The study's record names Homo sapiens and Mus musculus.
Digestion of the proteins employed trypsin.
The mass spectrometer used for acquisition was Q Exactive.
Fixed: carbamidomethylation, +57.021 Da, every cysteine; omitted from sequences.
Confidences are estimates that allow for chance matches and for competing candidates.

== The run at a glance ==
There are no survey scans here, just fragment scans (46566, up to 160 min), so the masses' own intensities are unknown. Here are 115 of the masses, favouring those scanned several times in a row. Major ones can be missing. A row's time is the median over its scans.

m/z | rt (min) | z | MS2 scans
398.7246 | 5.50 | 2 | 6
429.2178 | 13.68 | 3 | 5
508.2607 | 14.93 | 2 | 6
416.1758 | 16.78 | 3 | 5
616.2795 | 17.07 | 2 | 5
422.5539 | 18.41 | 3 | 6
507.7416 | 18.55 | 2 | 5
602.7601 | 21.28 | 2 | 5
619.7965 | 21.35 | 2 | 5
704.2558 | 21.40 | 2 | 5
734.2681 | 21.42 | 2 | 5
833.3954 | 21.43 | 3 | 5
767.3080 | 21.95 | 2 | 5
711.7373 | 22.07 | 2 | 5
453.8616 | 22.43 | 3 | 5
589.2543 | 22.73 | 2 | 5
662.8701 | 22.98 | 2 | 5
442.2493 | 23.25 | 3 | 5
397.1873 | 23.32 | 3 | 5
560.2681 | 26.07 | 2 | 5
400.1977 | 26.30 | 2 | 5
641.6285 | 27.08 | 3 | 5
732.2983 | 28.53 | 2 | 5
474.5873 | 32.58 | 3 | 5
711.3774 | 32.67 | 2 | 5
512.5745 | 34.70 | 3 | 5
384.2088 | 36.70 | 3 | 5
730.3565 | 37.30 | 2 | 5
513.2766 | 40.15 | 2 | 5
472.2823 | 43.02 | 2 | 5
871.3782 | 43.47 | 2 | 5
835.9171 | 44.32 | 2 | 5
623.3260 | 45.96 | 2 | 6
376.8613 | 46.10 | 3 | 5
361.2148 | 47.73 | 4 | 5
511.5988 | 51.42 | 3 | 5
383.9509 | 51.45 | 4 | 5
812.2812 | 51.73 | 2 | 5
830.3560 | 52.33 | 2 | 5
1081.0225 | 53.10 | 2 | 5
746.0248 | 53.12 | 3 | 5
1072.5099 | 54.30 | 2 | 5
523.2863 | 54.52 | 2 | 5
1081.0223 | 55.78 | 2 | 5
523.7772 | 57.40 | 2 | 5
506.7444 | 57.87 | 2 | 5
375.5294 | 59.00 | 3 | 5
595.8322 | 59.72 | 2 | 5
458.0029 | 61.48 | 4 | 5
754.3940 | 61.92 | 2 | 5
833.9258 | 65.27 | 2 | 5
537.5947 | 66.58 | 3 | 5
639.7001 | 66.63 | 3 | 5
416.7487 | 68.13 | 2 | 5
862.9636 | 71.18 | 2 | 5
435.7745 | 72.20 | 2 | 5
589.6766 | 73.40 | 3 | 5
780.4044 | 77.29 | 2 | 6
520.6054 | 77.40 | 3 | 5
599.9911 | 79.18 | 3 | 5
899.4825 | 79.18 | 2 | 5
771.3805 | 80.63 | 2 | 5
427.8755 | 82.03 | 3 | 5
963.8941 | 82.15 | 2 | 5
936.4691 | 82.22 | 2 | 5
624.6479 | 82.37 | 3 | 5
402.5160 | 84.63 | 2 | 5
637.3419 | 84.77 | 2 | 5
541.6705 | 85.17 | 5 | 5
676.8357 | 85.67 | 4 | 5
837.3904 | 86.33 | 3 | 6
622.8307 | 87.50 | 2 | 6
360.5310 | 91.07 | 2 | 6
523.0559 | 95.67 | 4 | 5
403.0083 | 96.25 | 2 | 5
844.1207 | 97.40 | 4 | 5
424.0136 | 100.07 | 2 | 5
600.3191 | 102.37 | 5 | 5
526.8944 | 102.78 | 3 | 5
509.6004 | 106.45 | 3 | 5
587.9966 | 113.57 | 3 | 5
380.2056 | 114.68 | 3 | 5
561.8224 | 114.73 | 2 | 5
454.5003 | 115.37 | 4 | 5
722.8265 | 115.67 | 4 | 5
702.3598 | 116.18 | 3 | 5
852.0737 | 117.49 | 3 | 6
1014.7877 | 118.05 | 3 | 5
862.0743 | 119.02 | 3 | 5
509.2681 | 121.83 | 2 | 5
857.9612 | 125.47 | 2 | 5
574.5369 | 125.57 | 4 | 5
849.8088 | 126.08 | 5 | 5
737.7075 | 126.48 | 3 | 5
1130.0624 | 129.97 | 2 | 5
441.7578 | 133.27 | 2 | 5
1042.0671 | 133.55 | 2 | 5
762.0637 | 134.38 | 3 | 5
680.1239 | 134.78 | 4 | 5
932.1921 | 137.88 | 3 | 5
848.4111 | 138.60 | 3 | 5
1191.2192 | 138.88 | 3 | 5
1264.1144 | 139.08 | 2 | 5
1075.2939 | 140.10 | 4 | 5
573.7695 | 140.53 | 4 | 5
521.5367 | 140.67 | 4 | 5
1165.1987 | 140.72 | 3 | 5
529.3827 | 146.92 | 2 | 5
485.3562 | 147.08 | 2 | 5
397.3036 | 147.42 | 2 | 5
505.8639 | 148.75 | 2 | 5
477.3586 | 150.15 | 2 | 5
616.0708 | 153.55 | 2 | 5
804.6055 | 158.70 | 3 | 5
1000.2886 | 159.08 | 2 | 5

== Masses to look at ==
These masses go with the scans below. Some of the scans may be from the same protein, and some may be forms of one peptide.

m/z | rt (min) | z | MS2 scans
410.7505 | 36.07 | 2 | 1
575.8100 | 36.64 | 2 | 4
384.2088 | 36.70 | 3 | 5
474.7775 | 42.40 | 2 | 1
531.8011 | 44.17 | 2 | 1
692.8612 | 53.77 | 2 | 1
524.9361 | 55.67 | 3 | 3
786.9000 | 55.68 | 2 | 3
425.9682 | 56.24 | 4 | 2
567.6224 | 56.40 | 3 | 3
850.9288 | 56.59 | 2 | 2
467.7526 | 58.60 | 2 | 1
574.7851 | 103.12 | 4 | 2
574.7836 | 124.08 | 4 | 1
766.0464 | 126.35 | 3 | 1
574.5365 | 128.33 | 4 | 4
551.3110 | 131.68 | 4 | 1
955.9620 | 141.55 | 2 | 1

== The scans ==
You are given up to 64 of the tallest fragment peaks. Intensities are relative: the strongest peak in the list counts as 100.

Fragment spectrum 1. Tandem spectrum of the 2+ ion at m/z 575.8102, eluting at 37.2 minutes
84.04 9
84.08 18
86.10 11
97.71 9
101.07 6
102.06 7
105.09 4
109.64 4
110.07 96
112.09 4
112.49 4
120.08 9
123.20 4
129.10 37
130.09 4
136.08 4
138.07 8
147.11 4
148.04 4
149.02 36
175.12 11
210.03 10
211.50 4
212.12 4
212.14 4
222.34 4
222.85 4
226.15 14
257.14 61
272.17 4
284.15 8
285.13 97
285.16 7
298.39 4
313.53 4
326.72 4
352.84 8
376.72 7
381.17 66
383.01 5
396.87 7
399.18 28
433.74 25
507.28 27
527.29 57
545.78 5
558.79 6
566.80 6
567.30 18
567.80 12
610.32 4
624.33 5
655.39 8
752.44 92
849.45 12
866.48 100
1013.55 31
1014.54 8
Likeliest peptide: HFNPKPASPR
Confidence: 99%
Source protein: Clustered mitochondria protein homolog (Cluh, Q5SW19, Mus musculus)
Annotated peaks: imm K-NH3 (84.08), imm H (110.07), imm R-NH3 (112.09), imm F (120.08), y1 (175.12), int PK (226.15), a2 (257.14), y2 (272.17), b2 (285.13), y7++ (376.72), b3-H2O (381.17), b3 (399.18), y8++ (433.74), y9++ (507.28), y5 (527.29), precursor-H2O++ (566.80), b5 (624.33), y6 (655.39), y7 (752.44), y8-NH3 (849.45), y8 (866.48), y9 (1013.55)

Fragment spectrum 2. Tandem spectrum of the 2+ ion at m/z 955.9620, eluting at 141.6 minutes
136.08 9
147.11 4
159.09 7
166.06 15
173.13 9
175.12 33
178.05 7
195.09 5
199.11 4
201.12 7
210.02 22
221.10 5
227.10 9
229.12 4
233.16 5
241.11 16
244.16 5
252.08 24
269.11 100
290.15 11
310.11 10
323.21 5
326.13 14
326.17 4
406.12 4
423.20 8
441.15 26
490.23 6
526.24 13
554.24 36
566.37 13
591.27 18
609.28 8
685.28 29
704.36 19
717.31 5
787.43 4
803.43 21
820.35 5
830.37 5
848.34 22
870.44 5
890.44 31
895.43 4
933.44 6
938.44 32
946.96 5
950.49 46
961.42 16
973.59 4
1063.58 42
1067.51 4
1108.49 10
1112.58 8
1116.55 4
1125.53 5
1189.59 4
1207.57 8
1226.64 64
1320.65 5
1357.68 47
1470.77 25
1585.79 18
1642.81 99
Likeliest peptide: MHGDLMYLFVITAEDR
Confidence: 99%
Source protein: Clustered mitochondria protein homolog (Cluh, Q5SW19, Mus musculus)
Annotated peaks: imm Y (136.08), y1 (175.12), int HG (195.09), int DL-CO (201.12), int DL (229.12), a2 (241.11), b2 (269.11), y2 (290.15), int HGD (310.11), b3 (326.13), int HGDL (423.20), b4 (441.15), y4 (490.23), a5 (526.24), b5 (554.24), y5 (591.27), b6 (685.28), y6 (704.36), y7 (803.43), a7 (820.35), b7 (848.34), y15++ (890.44), precursor-H2O++ (946.96), y8 (950.49), b8 (961.42), y9 (1063.58), b9 (1108.49), b10 (1207.57), y10 (1226.64), b11 (1320.65), y11 (1357.68), y12 (1470.77), y13 (1585.79), y14 (1642.81)

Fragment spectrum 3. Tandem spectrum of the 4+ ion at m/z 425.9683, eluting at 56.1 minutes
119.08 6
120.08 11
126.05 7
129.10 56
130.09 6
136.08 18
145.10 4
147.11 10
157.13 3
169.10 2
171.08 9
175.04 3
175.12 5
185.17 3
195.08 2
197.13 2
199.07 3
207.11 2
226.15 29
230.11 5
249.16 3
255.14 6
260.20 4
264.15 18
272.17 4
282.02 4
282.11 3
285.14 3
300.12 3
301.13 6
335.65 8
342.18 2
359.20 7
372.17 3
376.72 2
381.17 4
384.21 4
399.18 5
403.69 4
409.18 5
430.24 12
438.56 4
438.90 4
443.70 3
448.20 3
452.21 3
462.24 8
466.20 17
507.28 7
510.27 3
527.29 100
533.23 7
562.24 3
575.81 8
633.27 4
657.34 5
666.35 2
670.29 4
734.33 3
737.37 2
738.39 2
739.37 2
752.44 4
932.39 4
Against scan 1, this peptide measures about 550.24 Da heavier. Recurring here: that scan's y1, y2, y5, y7, y7++ and y9++.
Likeliest peptide: QSTAYHFNPKPASPR
Confidence: 99%
Source protein: Clustered mitochondria protein homolog (Cluh, Q5SW19, Mus musculus)
Annotated peaks: imm F (120.08), imm Y (136.08), int PA (169.10), y1 (175.12), b2-NH3 (199.07), y4-NH3++ (207.11), int PK (226.15), y2-NH3 (255.14), y5++ (264.15), y2 (272.17), int HF (285.14), b3-NH3 (300.12), int YH (301.13), b6-H2O++ (335.65), y3-NH3 (342.18), y3 (359.20), int AYH (372.17), y7++ (376.72), y10+++ (384.21), int HFN (399.18), b7-H2O++ (409.18), y4 (430.24), y11+++ (438.56), y11+++ isotope (438.90), int YHF (448.20), y12+++ (462.24), b8-H2O++ (466.20), y9++ (507.28), y5-NH3 (510.27), y5 (527.29), b5-H2O (533.23), int YHFN (562.24), y10++ (575.81), y11++ (657.34), b6-H2O (670.29), y7 (752.44), b8-NH3 (932.39)

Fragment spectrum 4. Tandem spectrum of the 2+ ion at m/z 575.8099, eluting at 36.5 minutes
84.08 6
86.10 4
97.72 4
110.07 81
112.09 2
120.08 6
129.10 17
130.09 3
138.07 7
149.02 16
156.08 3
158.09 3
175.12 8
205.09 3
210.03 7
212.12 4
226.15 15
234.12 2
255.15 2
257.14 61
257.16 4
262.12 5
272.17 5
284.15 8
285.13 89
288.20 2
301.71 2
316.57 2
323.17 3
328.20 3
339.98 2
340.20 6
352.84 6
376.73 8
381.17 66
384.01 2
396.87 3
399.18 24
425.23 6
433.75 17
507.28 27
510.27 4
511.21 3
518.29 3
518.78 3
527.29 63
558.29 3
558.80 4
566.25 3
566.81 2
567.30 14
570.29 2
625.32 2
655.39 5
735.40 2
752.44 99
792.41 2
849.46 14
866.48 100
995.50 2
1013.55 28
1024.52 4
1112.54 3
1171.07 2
The same precursor as scan 1. Shared peaks include that scan's y5, y6, y7, y7++, y8, y8++, y9 and y9++.
Likeliest peptide: HFNPKPASPR
Confidence: 99%
Source protein: Clustered mitochondria protein homolog (Cluh, Q5SW19, Mus musculus)
Annotated peaks: imm K-NH3 (84.08), imm H (110.07), imm R-NH3 (112.09), imm F (120.08), y1-NH3 (158.09), y1 (175.12), int PK (226.15), int FN-CO (234.12), y2-NH3 (255.15), a2 (257.14), int FN (262.12), y2 (272.17), b2 (285.13), y6++ (328.20), int NPK (340.20), y7++ (376.73), b3-H2O (381.17), b3 (399.18), y8-NH3++ (425.23), y8++ (433.75), y9++ (507.28), y5-NH3 (510.27), y5 (527.29), precursor-H2O++ (566.81), precursor-NH3++ (567.30), y6 (655.39), y7 (752.44), b7 (792.41), y8-NH3 (849.46), y8 (866.48), y9 (1013.55)

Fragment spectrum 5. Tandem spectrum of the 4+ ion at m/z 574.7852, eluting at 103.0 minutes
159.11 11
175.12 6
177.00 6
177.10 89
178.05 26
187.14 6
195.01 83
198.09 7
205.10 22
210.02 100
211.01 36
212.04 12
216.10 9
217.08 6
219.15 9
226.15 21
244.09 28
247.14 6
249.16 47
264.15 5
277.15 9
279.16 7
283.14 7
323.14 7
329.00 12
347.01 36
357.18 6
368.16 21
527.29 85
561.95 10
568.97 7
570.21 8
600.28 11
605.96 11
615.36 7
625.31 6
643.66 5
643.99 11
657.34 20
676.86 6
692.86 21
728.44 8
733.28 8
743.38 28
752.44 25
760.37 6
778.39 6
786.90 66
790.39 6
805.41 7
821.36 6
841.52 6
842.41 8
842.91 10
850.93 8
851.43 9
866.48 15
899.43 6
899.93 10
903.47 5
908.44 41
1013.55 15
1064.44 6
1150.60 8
Relative to scan 3, this peptide measures about 595.27 Da heavier. Recurring here: that scan's y1, y5, y5++, y7 and y11++.
Likeliest peptide: GFYLN(+0.98)QSTAYHFNPKPASPR
Confidence: 90%
Could also be: GFYLNQ(+0.98)STAYHFNPKPASPR 10%
Source protein: Clustered mitochondria protein homolog (Cluh, Q5SW19, Mus musculus)
Annotated peaks (top candidate): y1 (175.12), a2 (177.10), int QS-H2O (198.09), b2 (205.10), int QS (216.10), int PK (226.15), int N(+0.98)Q (244.09), int YL-CO (249.16), y5++ (264.15), int YL (277.15), int LN(+0.98)Q (357.18), b3 (368.16), y5 (527.29), y16+++ (605.96), y17+++ (643.66), y17+++ isotope (643.99), y11++ (657.34), y12++ (692.86), y13++ (743.38), y7 (752.44), y14++ (786.90), b14++ (821.36), y15-NH3++ (842.41), y15-NH3++ isotope (842.91), y15++ (850.93), y15++ isotope (851.43), y8 (866.48), y16-H2O++ (899.43), y16-NH3++ (899.93), y16++ (908.44), y9 (1013.55), y10 (1150.60)

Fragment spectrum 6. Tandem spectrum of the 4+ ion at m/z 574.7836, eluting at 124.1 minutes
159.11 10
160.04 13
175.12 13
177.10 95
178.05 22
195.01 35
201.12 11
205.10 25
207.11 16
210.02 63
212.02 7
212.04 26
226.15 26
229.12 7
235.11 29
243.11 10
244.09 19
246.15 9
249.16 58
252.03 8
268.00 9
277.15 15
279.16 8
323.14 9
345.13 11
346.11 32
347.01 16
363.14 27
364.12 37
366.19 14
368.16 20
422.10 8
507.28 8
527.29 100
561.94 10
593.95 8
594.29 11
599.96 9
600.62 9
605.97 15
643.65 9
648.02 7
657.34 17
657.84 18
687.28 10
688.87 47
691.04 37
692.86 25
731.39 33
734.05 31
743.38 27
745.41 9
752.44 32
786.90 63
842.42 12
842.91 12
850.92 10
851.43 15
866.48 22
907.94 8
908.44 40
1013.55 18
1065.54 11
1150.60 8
The same precursor as scan 5, but 21 min later. Recurring here: that scan's y11++, y12++, y13++, y14++, y15++, y16++, y16+++ and y17+++.
Likeliest peptide: GFYLN(+0.98)QSTAYHFNPKPASPR
Confidence: 80%
Could also be: GFYLNQ(+0.98)STAYHFNPKPASPR 15%
Source protein: Clustered mitochondria protein homolog (Cluh, Q5SW19, Mus musculus)
Annotated peaks (top candidate): y1 (175.12), a2 (177.10), int LN(+0.98)-CO (201.12), b2 (205.10), y4-NH3++ (207.11), int PK (226.15), int LN(+0.98) (229.12), int AY (235.11), int N(+0.98)Q (244.09), int YL-CO (249.16), int YL (277.15), b3 (368.16), y9++ (507.28), y5 (527.29), y16+++ (605.97), y17+++ (643.65), y11++ (657.34), y11++ isotope (657.84), y12++ (692.86), y13++ (743.38), y7 (752.44), y14++ (786.90), y15-NH3++ (842.42), y15++ (850.92), y8 (866.48), y16++ (908.44), y9 (1013.55), y10 (1150.60)

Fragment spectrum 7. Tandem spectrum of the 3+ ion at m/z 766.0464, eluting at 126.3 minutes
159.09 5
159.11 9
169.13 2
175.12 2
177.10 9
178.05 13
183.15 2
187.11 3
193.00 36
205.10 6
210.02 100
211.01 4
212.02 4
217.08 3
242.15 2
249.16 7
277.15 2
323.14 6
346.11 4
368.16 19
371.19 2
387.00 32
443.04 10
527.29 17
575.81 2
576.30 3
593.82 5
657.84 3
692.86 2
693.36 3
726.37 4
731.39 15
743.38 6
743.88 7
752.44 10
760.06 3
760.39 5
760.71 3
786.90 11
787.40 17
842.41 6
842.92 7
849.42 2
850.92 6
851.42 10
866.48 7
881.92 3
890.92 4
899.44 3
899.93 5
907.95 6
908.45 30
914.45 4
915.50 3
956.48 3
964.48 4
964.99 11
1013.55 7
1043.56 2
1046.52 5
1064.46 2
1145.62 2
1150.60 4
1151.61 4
Same neutral mass as scan 5, at another charge, but 23 min later. The peaks in common include scan 5's y8, y9, y10, y12++, y13++, y14++, y15++ and y16++.
Likeliest peptide: GFYLN(+0.98)QSTAYHFNPKPASPR
Confidence: 70%
Could also be: GFYLNQ(+0.98)STAYHFNPKPASPR 30%
Source protein: Clustered mitochondria protein homolog (Cluh, Q5SW19, Mus musculus)
Annotated peaks (top candidate): y1 (175.12), a2 (177.10), b2 (205.10), b3 (368.16), y5 (527.29), y10++ (575.81), y12++ (692.86), y12++ isotope (693.36), y13++ (743.38), y13++ isotope (743.88), y7 (752.44), y14++ (786.90), y14++ isotope (787.40), y15-NH3++ (842.41), y15-NH3++ isotope (842.92), y15++ (850.92), y15++ isotope (851.42), y8 (866.48), y16-H2O++ (899.44), y16-NH3++ (899.93), y16++ (908.45), y17-NH3++ (956.48), y17++ (964.99), y9 (1013.55), y18++ (1046.52), y10 (1150.60)

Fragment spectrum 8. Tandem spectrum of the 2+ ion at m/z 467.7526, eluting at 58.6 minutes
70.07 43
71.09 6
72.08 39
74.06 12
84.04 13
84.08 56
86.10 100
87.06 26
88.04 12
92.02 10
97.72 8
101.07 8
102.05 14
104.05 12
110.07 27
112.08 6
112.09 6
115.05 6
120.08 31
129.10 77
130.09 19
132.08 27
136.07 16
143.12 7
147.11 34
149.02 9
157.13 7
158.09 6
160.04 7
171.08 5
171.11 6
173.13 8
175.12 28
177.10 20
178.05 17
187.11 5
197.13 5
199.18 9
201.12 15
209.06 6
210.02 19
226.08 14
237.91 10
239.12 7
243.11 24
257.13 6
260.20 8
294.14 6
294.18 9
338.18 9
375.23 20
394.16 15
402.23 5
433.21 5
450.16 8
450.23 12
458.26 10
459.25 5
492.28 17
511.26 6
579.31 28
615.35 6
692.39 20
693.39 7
Likeliest peptide: NQISPTFK
Confidence: 99%
Source protein: Clustered mitochondria protein homolog (Cluh, Q5SW19, Mus musculus)
Annotated peaks: imm P (70.07), imm T (74.06), imm Q-NH3 (84.04), imm K-NH3 (84.08), imm L/I (86.10), a1 (87.06), imm Q (101.07), imm F (120.08), y1-H2O (129.10), y1-NH3 (130.09), y1 (147.11), b2-NH3 (226.08), b2 (243.11), y2 (294.18), b3-H2O (338.18), int SPTF (433.21), y4 (492.28), y5 (579.31), y6 (692.39)

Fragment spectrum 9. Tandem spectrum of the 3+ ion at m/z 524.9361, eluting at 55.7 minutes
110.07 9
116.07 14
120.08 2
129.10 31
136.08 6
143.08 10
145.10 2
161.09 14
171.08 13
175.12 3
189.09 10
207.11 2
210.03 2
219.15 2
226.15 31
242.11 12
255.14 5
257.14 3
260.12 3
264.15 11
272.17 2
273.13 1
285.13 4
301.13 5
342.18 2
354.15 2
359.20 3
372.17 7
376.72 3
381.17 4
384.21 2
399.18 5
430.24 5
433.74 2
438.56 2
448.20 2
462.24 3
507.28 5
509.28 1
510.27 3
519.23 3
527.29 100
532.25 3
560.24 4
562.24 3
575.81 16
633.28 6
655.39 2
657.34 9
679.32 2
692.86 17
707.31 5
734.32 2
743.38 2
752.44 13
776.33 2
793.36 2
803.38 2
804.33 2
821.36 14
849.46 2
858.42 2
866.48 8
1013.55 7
Relative to scan 3, the neutral mass is about 128.06 Da lighter. Recurring here: that scan's y5++, y7, y7++, y9++, y10++, y11++, y11+++ and y12+++.
Likeliest peptide: STAYHFNPKPASPR
Confidence: 99%
Source protein: Clustered mitochondria protein homolog (Cluh, Q5SW19, Mus musculus)
Annotated peaks: imm H (110.07), imm F (120.08), imm Y (136.08), a2 (161.09), b2-H2O (171.08), y1 (175.12), b2 (189.09), y4-NH3++ (207.11), int PK (226.15), b3-H2O (242.11), y2-NH3 (255.14), int HF-CO (257.14), b3 (260.12), y5++ (264.15), y2 (272.17), int YH-CO (273.13), int HF (285.13), int YH (301.13), y3-NH3 (342.18), y3 (359.20), int AYH (372.17), y7++ (376.72), int HFN (399.18), y4 (430.24), y8++ (433.74), y11+++ (438.56), int YHF (448.20), y12+++ (462.24), y9++ (507.28), y5-H2O (509.28), y5-NH3 (510.27), int AYHF (519.23), y5 (527.29), a5 (532.25), b5 (560.24), int YHFN (562.24), y10++ (575.81), y6 (655.39), y11++ (657.34), a6 (679.32), y12++ (692.86), b6 (707.31), y13++ (743.38), y7 (752.44), a7 (793.36), b7-NH3 (804.33), b7 (821.36), y8-NH3 (849.46), y8 (866.48), y9 (1013.55)

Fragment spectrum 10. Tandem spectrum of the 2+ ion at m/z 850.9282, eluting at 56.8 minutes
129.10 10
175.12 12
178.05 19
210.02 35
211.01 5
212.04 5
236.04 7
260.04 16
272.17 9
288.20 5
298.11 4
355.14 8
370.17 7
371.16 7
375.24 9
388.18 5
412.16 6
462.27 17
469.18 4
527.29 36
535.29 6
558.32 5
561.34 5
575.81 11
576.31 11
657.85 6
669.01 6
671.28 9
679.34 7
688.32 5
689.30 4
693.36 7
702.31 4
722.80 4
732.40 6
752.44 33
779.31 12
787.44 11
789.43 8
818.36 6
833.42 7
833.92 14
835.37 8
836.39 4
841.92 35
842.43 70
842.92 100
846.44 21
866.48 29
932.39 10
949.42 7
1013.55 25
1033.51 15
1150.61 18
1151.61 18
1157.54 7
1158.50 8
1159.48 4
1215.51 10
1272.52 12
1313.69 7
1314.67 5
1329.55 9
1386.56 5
The same neutral mass as scan 3, in a different charge state. Recurring here: that scan's y1, y2, y5, y7 and y10++.
Likeliest peptide: QSTAYHFNPKPASPR
Confidence: 99%
Source protein: Clustered mitochondria protein homolog (Cluh, Q5SW19, Mus musculus)
Annotated peaks: y1 (175.12), y2 (272.17), b4-H2O (370.17), b4-NH3 (371.16), b4 (388.18), y5 (527.29), y10++ (575.81), y10++ isotope (576.31), b6-NH3 (671.28), b6 (688.32), y7 (752.44), b7-NH3 (818.36), b7 (835.37), precursor-H2O++ (841.92), precursor-NH3++ (842.43), precursor-NH3++ isotope (842.92), y8 (866.48), b8-NH3 (932.39), b8 (949.42), y9 (1013.55), y10 (1150.61), y10 isotope (1151.61), b10-NH3 (1157.54), y11 (1313.69)

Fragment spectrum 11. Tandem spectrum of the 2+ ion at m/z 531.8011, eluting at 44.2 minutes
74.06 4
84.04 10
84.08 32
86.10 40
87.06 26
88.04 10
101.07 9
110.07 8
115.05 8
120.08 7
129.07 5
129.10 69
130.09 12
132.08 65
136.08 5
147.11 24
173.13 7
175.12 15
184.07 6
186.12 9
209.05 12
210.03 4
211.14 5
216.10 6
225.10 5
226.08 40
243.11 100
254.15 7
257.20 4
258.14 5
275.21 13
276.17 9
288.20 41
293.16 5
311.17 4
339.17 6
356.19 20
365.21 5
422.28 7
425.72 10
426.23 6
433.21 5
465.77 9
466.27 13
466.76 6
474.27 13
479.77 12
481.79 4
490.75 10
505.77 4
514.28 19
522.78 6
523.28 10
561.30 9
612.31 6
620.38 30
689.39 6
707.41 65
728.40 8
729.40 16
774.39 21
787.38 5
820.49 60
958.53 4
Against scan 8, this peptide measures about 128.10 Da heavier. Recurring here: scan 8's b2 and y1. Shifted by that mass: scan 8's y2 to 422.28 (y3 here), y4 to 620.38 (y5 here), y5 to 707.41 (y6 here), y6 to 820.49 (y7 here).
Likeliest peptide: NQISPTFKK
Confidence: 99%
Source protein: Clustered mitochondria protein homolog (Cluh, Q5SW19, Mus musculus)
Annotated peaks: imm T (74.06), imm Q-NH3 (84.04), imm K-NH3 (84.08), imm L/I (86.10), a1 (87.06), imm Q (101.07), imm F (120.08), y1-H2O (129.10), y1-NH3 (130.09), y1 (147.11), b2-H2O (225.10), b2-NH3 (226.08), b2 (243.11), y2-H2O (257.20), y2 (275.21), int FK (276.17), b3-NH3 (339.17), b3 (356.19), y3 (422.28), int QISP (426.23), int SPTF (433.21), y8-H2O++ (465.77), y8-NH3++ (466.27), int PTFK (474.27), precursor-NH3++ (523.28), y5 (620.38), y6-H2O (689.39), y6 (707.41), y7 (820.49)

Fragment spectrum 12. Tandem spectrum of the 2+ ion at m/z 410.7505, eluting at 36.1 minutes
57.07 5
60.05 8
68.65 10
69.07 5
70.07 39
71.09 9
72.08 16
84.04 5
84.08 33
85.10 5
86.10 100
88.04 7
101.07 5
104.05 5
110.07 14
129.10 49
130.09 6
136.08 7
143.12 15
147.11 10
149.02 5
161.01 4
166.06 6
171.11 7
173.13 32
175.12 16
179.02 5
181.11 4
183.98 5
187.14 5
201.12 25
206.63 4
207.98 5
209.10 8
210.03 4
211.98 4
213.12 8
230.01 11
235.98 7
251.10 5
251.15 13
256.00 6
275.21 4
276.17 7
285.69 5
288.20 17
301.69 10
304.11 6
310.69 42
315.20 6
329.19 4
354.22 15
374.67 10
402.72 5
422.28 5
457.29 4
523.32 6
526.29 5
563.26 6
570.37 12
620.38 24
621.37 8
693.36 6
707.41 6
Compared with scan 11, the neutral mass is about 242.10 Da lighter. Shared peaks include scan 11's y1, y2, y3, y5 and y6.
Likeliest peptide: ISPTFKK
Confidence: 99%
Source protein: Clustered mitochondria protein homolog (Cluh, Q5SW19, Mus musculus)
Annotated peaks: imm S (60.05), imm P (70.07), imm K-NH3 (84.08), imm L/I (86.10), y1-H2O (129.10), y1-NH3 (130.09), y1 (147.11), a2 (173.13), b2 (201.12), y2 (275.21), int FK (276.17), y5-H2O++ (301.69), y5++ (310.69), y3 (422.28), y4 (523.32), y5 (620.38), y6 (707.41)

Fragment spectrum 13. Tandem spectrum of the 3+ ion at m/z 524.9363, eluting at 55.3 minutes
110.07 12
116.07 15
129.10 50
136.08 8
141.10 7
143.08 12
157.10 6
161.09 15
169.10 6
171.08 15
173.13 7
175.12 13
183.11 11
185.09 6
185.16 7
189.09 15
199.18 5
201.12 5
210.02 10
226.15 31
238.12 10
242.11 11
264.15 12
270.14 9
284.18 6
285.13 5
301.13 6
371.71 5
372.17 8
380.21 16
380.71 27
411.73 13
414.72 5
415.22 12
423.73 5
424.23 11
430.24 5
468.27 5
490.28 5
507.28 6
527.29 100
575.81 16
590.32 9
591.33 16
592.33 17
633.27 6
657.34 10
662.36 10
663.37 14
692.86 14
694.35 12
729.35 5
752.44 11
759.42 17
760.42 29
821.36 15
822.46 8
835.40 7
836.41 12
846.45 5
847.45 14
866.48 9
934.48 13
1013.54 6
The same precursor as scan 9 and at about the same time. The peaks in common include scan 9's y5++, y7, y8, y9, y9++, y10++, y11++ and y12++.
Likeliest peptide: STAYHFNPKPASPR
Confidence: 99%
Source protein: Clustered mitochondria protein homolog (Cluh, Q5SW19, Mus musculus)
Annotated peaks: imm H (110.07), imm Y (136.08), a2 (161.09), b2-H2O (171.08), y1 (175.12), b2 (189.09), b3-H2O (242.11), y5++ (264.15), int AYH (372.17), y4 (430.24), y9++ (507.28), y5 (527.29), y10++ (575.81), y11++ (657.34), y12++ (692.86), y7 (752.44), b7 (821.36), y8 (866.48), y9 (1013.54)

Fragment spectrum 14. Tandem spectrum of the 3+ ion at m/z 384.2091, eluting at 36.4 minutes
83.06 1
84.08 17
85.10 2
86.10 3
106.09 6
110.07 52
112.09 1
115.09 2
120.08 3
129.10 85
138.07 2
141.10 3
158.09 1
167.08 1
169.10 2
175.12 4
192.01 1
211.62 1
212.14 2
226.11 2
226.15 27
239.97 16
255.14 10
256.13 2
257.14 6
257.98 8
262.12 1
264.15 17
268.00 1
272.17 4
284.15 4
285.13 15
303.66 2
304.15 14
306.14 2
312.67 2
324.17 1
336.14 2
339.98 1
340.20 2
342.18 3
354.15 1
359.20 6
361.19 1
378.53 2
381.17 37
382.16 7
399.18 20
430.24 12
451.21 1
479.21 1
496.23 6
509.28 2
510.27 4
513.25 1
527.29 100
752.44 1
Same neutral mass as scan 4, at another charge and at about the same time. The peaks in common include that scan's b2, b3, y1, y2, y5 and y7.
Likeliest peptide: HFNPKPASPR
Confidence: 99%
Source protein: Clustered mitochondria protein homolog (Cluh, Q5SW19, Mus musculus)
Annotated peaks: imm K-NH3 (84.08), imm H (110.07), imm R-NH3 (112.09), imm F (120.08), int PA-CO (141.10), y1-NH3 (158.09), int PA (169.10), y1 (175.12), int PK (226.15), y2-NH3 (255.14), a2 (257.14), int FN (262.12), y5++ (264.15), y2 (272.17), b2 (285.13), b5-H2O++ (303.66), b5-NH3++ (304.15), b5++ (312.67), int NPK (340.20), y3-NH3 (342.18), y3 (359.20), b6++ (361.19), precursor-NH3+++ (378.53), b3-H2O (381.17), b3 (399.18), y4 (430.24), b4-NH3 (479.21), b4 (496.23), y5-H2O (509.28), y5-NH3 (510.27), y5 (527.29), y7 (752.44)

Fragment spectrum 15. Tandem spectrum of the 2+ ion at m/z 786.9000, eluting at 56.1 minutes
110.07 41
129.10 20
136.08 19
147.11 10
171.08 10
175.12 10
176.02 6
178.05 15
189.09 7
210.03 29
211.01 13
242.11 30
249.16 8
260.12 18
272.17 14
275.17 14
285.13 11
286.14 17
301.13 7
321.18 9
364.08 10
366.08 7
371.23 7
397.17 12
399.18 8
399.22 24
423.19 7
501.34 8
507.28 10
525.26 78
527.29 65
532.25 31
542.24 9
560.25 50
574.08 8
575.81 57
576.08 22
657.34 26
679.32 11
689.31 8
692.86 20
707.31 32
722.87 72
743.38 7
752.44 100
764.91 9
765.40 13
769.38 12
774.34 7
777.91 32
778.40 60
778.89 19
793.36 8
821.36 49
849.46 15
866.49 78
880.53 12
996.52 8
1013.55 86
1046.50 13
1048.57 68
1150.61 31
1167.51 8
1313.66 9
The same neutral mass as scan 9, at another charge and at about the same time. Recurring here: that scan's y7, y8, y9, y9++, y10++, y11++, y12++ and y13++.
Likeliest peptide: STAYHFNPKPASPR
Confidence: 99%
Source protein: Clustered mitochondria protein homolog (Cluh, Q5SW19, Mus musculus)
Annotated peaks: imm H (110.07), imm Y (136.08), b2-H2O (171.08), y1 (175.12), b2 (189.09), b3-H2O (242.11), b3 (260.12), y2 (272.17), int HF (285.13), int YH (301.13), int HFN (399.18), b4 (423.19), y9++ (507.28), y5 (527.29), a5 (532.25), b5-H2O (542.24), b5 (560.25), y10++ (575.81), y11++ (657.34), a6 (679.32), b6-H2O (689.31), y12++ (692.86), b6 (707.31), y13++ (743.38), y7 (752.44), a7 (793.36), b7 (821.36), y8-NH3 (849.46), y8 (866.49), y9-NH3 (996.52), y9 (1013.55), b9 (1046.50), y10 (1150.61), y11 (1313.66)

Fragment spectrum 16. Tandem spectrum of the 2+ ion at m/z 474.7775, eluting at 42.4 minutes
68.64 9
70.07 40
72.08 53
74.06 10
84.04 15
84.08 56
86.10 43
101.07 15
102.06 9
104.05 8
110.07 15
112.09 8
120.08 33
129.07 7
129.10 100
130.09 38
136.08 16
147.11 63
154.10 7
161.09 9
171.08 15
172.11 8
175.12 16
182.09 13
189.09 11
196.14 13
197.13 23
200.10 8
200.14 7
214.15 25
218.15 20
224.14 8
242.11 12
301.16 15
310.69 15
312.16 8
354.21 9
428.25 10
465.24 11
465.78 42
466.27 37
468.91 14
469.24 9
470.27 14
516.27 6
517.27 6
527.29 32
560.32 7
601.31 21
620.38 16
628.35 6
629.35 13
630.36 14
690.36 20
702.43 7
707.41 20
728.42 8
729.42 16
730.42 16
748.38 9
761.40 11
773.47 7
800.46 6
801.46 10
Compared with scan 11, this peptide measures about 114.05 Da lighter. The peaks in common include scan 11's y1, y5 and y6.
Likeliest peptide: QISPTFKK
Confidence: 95%
Source protein: Clustered mitochondria protein homolog (Cluh, Q5SW19, Mus musculus)
Annotated peaks: imm P (70.07), imm T (74.06), imm Q-NH3 (84.04), imm K-NH3 (84.08), imm L/I (86.10), a1 (101.07), imm F (120.08), y1-H2O (129.10), y1-NH3 (130.09), y1 (147.11), a2 (214.15), b2-H2O (224.14), y5++ (310.69), b3-NH3 (312.16), y6++ (354.21), precursor-H2O++ (465.78), precursor-NH3++ (466.27), y5 (620.38), y6 (707.41)

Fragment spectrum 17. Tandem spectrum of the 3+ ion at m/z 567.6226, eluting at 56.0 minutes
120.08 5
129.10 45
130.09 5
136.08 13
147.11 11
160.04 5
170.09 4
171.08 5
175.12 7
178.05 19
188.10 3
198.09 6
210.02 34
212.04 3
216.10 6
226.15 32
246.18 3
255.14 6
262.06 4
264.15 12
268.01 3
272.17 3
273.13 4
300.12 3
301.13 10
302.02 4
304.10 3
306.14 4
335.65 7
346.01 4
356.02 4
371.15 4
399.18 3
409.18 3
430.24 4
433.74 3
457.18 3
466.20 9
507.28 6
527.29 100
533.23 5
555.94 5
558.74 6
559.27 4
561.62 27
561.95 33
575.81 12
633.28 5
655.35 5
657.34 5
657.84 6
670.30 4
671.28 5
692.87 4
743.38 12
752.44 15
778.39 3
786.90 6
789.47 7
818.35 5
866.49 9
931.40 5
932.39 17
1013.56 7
The same neutral mass as scan 3, at another charge and at about the same time. Shared peaks include scan 3's y2, y4, y5, y5++, y7, y9++, y10++ and y11++.
Likeliest peptide: QSTAYHFNPKPASPR
Confidence: 99%
Source protein: Clustered mitochondria protein homolog (Cluh, Q5SW19, Mus musculus)
Annotated peaks: imm F (120.08), imm Y (136.08), y1 (175.12), a2 (188.10), b2-H2O (198.09), b2 (216.10), int PK (226.15), y2-NH3 (255.14), y5++ (264.15), y2 (272.17), int YH-CO (273.13), b3-NH3 (300.12), int YH (301.13), b6-H2O++ (335.65), b4-NH3 (371.15), int HFN (399.18), b7-H2O++ (409.18), y4 (430.24), y8++ (433.74), b8-H2O++ (466.20), y9++ (507.28), y5 (527.29), b5-H2O (533.23), precursor-H2O+++ (561.62), precursor-NH3+++ (561.95), y10++ (575.81), y11++ (657.34), y11++ isotope (657.84), b6-H2O (670.30), b6-NH3 (671.28), y12++ (692.87), y13++ (743.38), y7 (752.44), y14-NH3++ (778.39), y14++ (786.90), b7-NH3 (818.35), y8 (866.49), b8-H2O (931.40), b8-NH3 (932.39), y9 (1013.56)

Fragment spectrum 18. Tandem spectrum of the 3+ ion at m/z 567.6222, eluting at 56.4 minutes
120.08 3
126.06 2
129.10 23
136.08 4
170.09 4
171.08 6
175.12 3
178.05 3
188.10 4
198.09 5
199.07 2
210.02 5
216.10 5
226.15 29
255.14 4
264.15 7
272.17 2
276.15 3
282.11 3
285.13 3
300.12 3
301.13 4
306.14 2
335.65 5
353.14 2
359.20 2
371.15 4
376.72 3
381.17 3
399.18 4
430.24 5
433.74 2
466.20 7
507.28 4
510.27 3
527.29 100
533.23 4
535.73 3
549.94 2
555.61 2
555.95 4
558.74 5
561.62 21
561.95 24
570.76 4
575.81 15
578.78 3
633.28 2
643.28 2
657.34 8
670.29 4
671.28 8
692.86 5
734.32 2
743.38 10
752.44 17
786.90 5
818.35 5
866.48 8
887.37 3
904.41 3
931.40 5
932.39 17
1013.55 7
Same neutral mass as scan 3, at another charge and at about the same time. Recurring here: scan 3's y4, y5, y5++, y7, y7++, y9++, y10++ and y11++.
Likeliest peptide: QSTAYHFNPKPASPR
Confidence: 99%
Source protein: Clustered mitochondria protein homolog (Cluh, Q5SW19, Mus musculus)
Annotated peaks: imm F (120.08), imm Y (136.08), y1 (175.12), a2 (188.10), b2-H2O (198.09), b2-NH3 (199.07), b2 (216.10), int PK (226.15), y2-NH3 (255.14), y5++ (264.15), y2 (272.17), int HF (285.13), b3-NH3 (300.12), int YH (301.13), b6-H2O++ (335.65), y3 (359.20), b4-NH3 (371.15), y7++ (376.72), int HFN (399.18), y4 (430.24), y8++ (433.74), b8-H2O++ (466.20), y9++ (507.28), y5-NH3 (510.27), y5 (527.29), b5-H2O (533.23), precursor-H2O+++ (561.62), precursor-NH3+++ (561.95), y10++ (575.81), b10-H2O++ (578.78), y11++ (657.34), b6-H2O (670.29), b6-NH3 (671.28), y12++ (692.86), y13++ (743.38), y7 (752.44), y14++ (786.90), b7-NH3 (818.35), y8 (866.48), b8-H2O (931.40), b8-NH3 (932.39), y9 (1013.55)

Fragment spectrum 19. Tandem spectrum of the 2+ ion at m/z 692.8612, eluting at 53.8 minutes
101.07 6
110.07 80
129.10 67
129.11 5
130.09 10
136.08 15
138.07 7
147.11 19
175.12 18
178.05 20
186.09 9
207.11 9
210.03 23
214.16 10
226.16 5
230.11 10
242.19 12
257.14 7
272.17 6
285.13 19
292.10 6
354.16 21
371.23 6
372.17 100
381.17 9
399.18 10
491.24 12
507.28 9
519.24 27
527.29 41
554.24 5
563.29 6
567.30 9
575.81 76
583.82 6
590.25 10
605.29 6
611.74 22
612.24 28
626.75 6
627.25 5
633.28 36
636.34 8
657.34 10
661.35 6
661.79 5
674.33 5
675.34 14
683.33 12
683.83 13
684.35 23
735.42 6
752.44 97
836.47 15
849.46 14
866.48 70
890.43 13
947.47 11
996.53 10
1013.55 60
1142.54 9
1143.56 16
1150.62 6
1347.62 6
Against scan 15, this peptide measures about 188.08 Da lighter. Recurring here: scan 15's y5, y7, y8, y9, y9++, y10, y10++ and y11++. Moved by the same mass: scan 15's b5 to 372.17 (b3 here), b6 to 519.24 (b4 here), b7 to 633.28 (b5 here).
Likeliest peptide: AYHFNPKPASPR
Confidence: 99%
Source protein: Clustered mitochondria protein homolog (Cluh, Q5SW19, Mus musculus)
Annotated peaks: imm H (110.07), imm Y (136.08), y1 (175.12), a2 (207.11), int PK (226.16), int HF-CO (257.14), y2 (272.17), int HF (285.13), b3-H2O (354.16), b3 (372.17), int HFN (399.18), a4 (491.24), y9++ (507.28), b4 (519.24), y5 (527.29), y10-NH3++ (567.30), y10++ (575.81), a5 (605.29), b5 (633.28), y11++ (657.34), precursor-NH3++ (684.35), y7-NH3 (735.42), y7 (752.44), y8-NH3 (849.46), y8 (866.48), y9-NH3 (996.53), y9 (1013.55), y10 (1150.62)

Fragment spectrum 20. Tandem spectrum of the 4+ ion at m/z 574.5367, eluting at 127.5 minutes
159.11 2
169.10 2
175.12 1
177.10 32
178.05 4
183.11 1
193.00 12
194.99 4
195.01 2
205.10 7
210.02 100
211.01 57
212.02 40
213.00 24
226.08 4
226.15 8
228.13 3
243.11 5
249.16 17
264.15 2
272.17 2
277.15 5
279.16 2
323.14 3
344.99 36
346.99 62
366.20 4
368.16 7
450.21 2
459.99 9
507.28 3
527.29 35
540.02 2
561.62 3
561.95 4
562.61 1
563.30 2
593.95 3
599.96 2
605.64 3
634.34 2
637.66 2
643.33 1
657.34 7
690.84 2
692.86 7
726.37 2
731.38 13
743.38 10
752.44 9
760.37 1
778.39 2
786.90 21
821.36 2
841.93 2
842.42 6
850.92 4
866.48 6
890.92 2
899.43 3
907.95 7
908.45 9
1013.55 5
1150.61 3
Relative to scan 5, this peptide measures about 0.99 Da lighter. Recurring here: scan 5's y8, y9, y10, y11++, y12++, y13++, y14++ and y15++. Shifted by that mass, divided by the ion's charge: scan 5's y16++ to 907.95, y16+++ to 605.64, y17+++ to 643.33.
Likeliest peptide: GFYLNQSTAYHFNPKPASPR
Confidence: 99%
Source protein: Clustered mitochondria protein homolog (Cluh, Q5SW19, Mus musculus)
Annotated peaks: y1 (175.12), a2 (177.10), b2 (205.10), y5++ (264.15), y2 (272.17), b3 (368.16), y9++ (507.28), y5 (527.29), y16+++ (605.64), y17+++ (643.33), y11++ (657.34), y12++ (692.86), y13++ (743.38), y7 (752.44), y14-NH3++ (778.39), y14++ (786.90), y15-H2O++ (841.93), y15-NH3++ (842.42), y15++ (850.92), y8 (866.48), y16-NH3++ (899.43), y16++ (907.95), y16++ isotope (908.45), y9 (1013.55), y10 (1150.61)

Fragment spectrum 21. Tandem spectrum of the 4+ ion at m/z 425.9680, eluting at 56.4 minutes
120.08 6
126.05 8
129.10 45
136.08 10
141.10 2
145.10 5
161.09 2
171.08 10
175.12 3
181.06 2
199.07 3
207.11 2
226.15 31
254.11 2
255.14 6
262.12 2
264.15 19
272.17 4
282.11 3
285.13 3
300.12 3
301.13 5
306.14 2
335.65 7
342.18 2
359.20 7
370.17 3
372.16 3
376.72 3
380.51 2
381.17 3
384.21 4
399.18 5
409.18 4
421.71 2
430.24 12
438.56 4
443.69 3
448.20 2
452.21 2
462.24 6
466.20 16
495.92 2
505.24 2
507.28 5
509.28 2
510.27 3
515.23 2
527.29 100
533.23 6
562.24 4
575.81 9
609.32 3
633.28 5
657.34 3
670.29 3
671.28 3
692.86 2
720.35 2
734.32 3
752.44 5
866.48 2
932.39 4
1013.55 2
The same neutral mass as scan 10, in a different charge state and at about the same time. Shared peaks include that scan's y1, y2, y5, y7, y8, y9 and y10++.
Likeliest peptide: QSTAYHFNPKPASPR
Confidence: 99%
Source protein: Clustered mitochondria protein homolog (Cluh, Q5SW19, Mus musculus)
Annotated peaks: imm F (120.08), imm Y (136.08), y1 (175.12), b2-NH3 (199.07), y4-NH3++ (207.11), int PK (226.15), y2-NH3 (255.14), int FN (262.12), y5++ (264.15), y2 (272.17), int HF (285.13), b3-NH3 (300.12), int YH (301.13), b6-H2O++ (335.65), y3-NH3 (342.18), y3 (359.20), b4-H2O (370.17), int AYH (372.16), y7++ (376.72), y10+++ (384.21), int HFN (399.18), b7-H2O++ (409.18), precursor-NH3++++ (421.71), y4 (430.24), y11+++ (438.56), int YHF (448.20), y12+++ (462.24), b8-H2O++ (466.20), y13+++ (495.92), y9++ (507.28), y5-H2O (509.28), y5-NH3 (510.27), y5 (527.29), b5-H2O (533.23), int YHFN (562.24), y10++ (575.81), y11++ (657.34), b6-H2O (670.29), b6-NH3 (671.28), y12++ (692.86), y7 (752.44), y8 (866.48), b8-NH3 (932.39), y9 (1013.55)

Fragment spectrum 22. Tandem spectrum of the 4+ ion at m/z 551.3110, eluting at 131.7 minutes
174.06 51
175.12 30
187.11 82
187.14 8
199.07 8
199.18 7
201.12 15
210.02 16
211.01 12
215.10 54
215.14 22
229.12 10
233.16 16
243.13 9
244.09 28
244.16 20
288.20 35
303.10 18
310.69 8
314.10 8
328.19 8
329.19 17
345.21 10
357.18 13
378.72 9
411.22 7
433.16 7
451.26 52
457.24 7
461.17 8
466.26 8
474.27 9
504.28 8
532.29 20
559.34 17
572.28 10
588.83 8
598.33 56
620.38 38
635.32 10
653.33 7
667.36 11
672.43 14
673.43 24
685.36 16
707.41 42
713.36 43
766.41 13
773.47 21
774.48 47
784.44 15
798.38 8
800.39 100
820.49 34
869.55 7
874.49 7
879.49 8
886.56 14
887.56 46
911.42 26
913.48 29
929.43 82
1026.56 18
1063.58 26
Compared with scan 11, this peptide measures about 1139.63 Da heavier. Recurring here: that scan's y5, y6 and y7.
Likeliest peptide: FLSHSLVELLN(+0.98)QISPTFKK
Confidence: 80%
Could also be: FLSHSLVELLNQ(+0.98)ISPTFKK 20%
Source protein: Clustered mitochondria protein homolog (Cluh, Q5SW19, Mus musculus)
Annotated peaks (top candidate): a2 (233.16), b4++ (243.13), y5++ (310.69), int LN(+0.98)Q (357.18), b8++ (457.24), y8-NH3++ (466.26), int PTFK (474.27), y9++ (532.29), b5 (572.28), y10++ (588.83), y5 (620.38), b6-H2O (667.36), b6 (685.36), y6 (707.41), b7 (784.44), y7 (820.49), b8 (913.48), b9 (1026.56), y9 (1063.58)

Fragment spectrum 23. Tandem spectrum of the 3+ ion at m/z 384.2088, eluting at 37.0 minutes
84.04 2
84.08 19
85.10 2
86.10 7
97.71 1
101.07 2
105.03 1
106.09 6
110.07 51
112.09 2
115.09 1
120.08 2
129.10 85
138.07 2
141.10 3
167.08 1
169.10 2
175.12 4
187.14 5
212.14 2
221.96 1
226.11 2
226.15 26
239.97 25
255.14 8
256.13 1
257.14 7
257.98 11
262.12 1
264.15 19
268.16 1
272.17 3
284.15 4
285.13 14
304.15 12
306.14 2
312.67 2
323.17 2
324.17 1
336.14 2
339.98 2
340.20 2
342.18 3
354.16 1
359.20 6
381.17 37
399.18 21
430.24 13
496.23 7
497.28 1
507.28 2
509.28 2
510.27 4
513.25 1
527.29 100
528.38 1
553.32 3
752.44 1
Same neutral mass as scan 4, at another charge. Recurring here: scan 4's b2, b3, y1, y2, y5, y7 and y9++.
Likeliest peptide: HFNPKPASPR
Confidence: 99%
Source protein: Clustered mitochondria protein homolog (Cluh, Q5SW19, Mus musculus)
Annotated peaks: imm K-NH3 (84.08), imm H (110.07), imm R-NH3 (112.09), imm F (120.08), int PA-CO (141.10), int PA (169.10), y1 (175.12), int PK (226.15), y2-NH3 (255.14), int PAS (256.13), a2 (257.14), int FN (262.12), y5++ (264.15), y2 (272.17), b2 (285.13), b5-NH3++ (304.15), b5++ (312.67), int NPK (340.20), y3-NH3 (342.18), y3 (359.20), b3-H2O (381.17), b3 (399.18), y4 (430.24), b4 (496.23), y9++ (507.28), y5-H2O (509.28), y5-NH3 (510.27), y5 (527.29), y7 (752.44)

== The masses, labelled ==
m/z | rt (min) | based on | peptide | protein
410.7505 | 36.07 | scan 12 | ISPTFKK | Cluh
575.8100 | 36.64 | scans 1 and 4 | HFNPKPASPR | Cluh
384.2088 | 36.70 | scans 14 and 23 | HFNPKPASPR | Cluh
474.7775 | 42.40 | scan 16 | QISPTFKK | Cluh
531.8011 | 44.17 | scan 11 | NQISPTFKK | Cluh
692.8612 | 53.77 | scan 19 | AYHFNPKPASPR | Cluh
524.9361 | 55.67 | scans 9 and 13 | STAYHFNPKPASPR | Cluh
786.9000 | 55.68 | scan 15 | STAYHFNPKPASPR | Cluh
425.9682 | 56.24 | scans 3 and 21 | QSTAYHFNPKPASPR | Cluh
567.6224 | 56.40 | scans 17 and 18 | QSTAYHFNPKPASPR | Cluh
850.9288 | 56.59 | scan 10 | QSTAYHFNPKPASPR | Cluh
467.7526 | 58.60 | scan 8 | NQISPTFK | Cluh
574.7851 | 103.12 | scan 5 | GFYLN(+0.98)QSTAYHFNPKPASPR (site uncertain) | Cluh
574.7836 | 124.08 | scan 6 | GFYLN(+0.98)QSTAYHFNPKPASPR (site uncertain) | Cluh
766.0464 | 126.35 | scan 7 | GFYLN(+0.98)QSTAYHFNPKPASPR (site uncertain) | Cluh
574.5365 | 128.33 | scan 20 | GFYLNQSTAYHFNPKPASPR | Cluh
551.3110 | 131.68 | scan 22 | FLSHSLVELLN(+0.98)QISPTFKK (site uncertain) | Cluh
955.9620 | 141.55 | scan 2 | MHGDLMYLFVITAEDR | Cluh

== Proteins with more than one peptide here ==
- Scans 1, 2, 3, 4, 5, 6, 7, 8, 9, 10, 11, 12, 13, 14, 15, 16, 17, 18, 19, 20, 21, 22 and 23: 11 peptides of Clustered mitochondria protein homolog (Cluh, Q5SW19, Mus musculus). These scans cover residues 232-247 and 257-295 of its 1315 residues.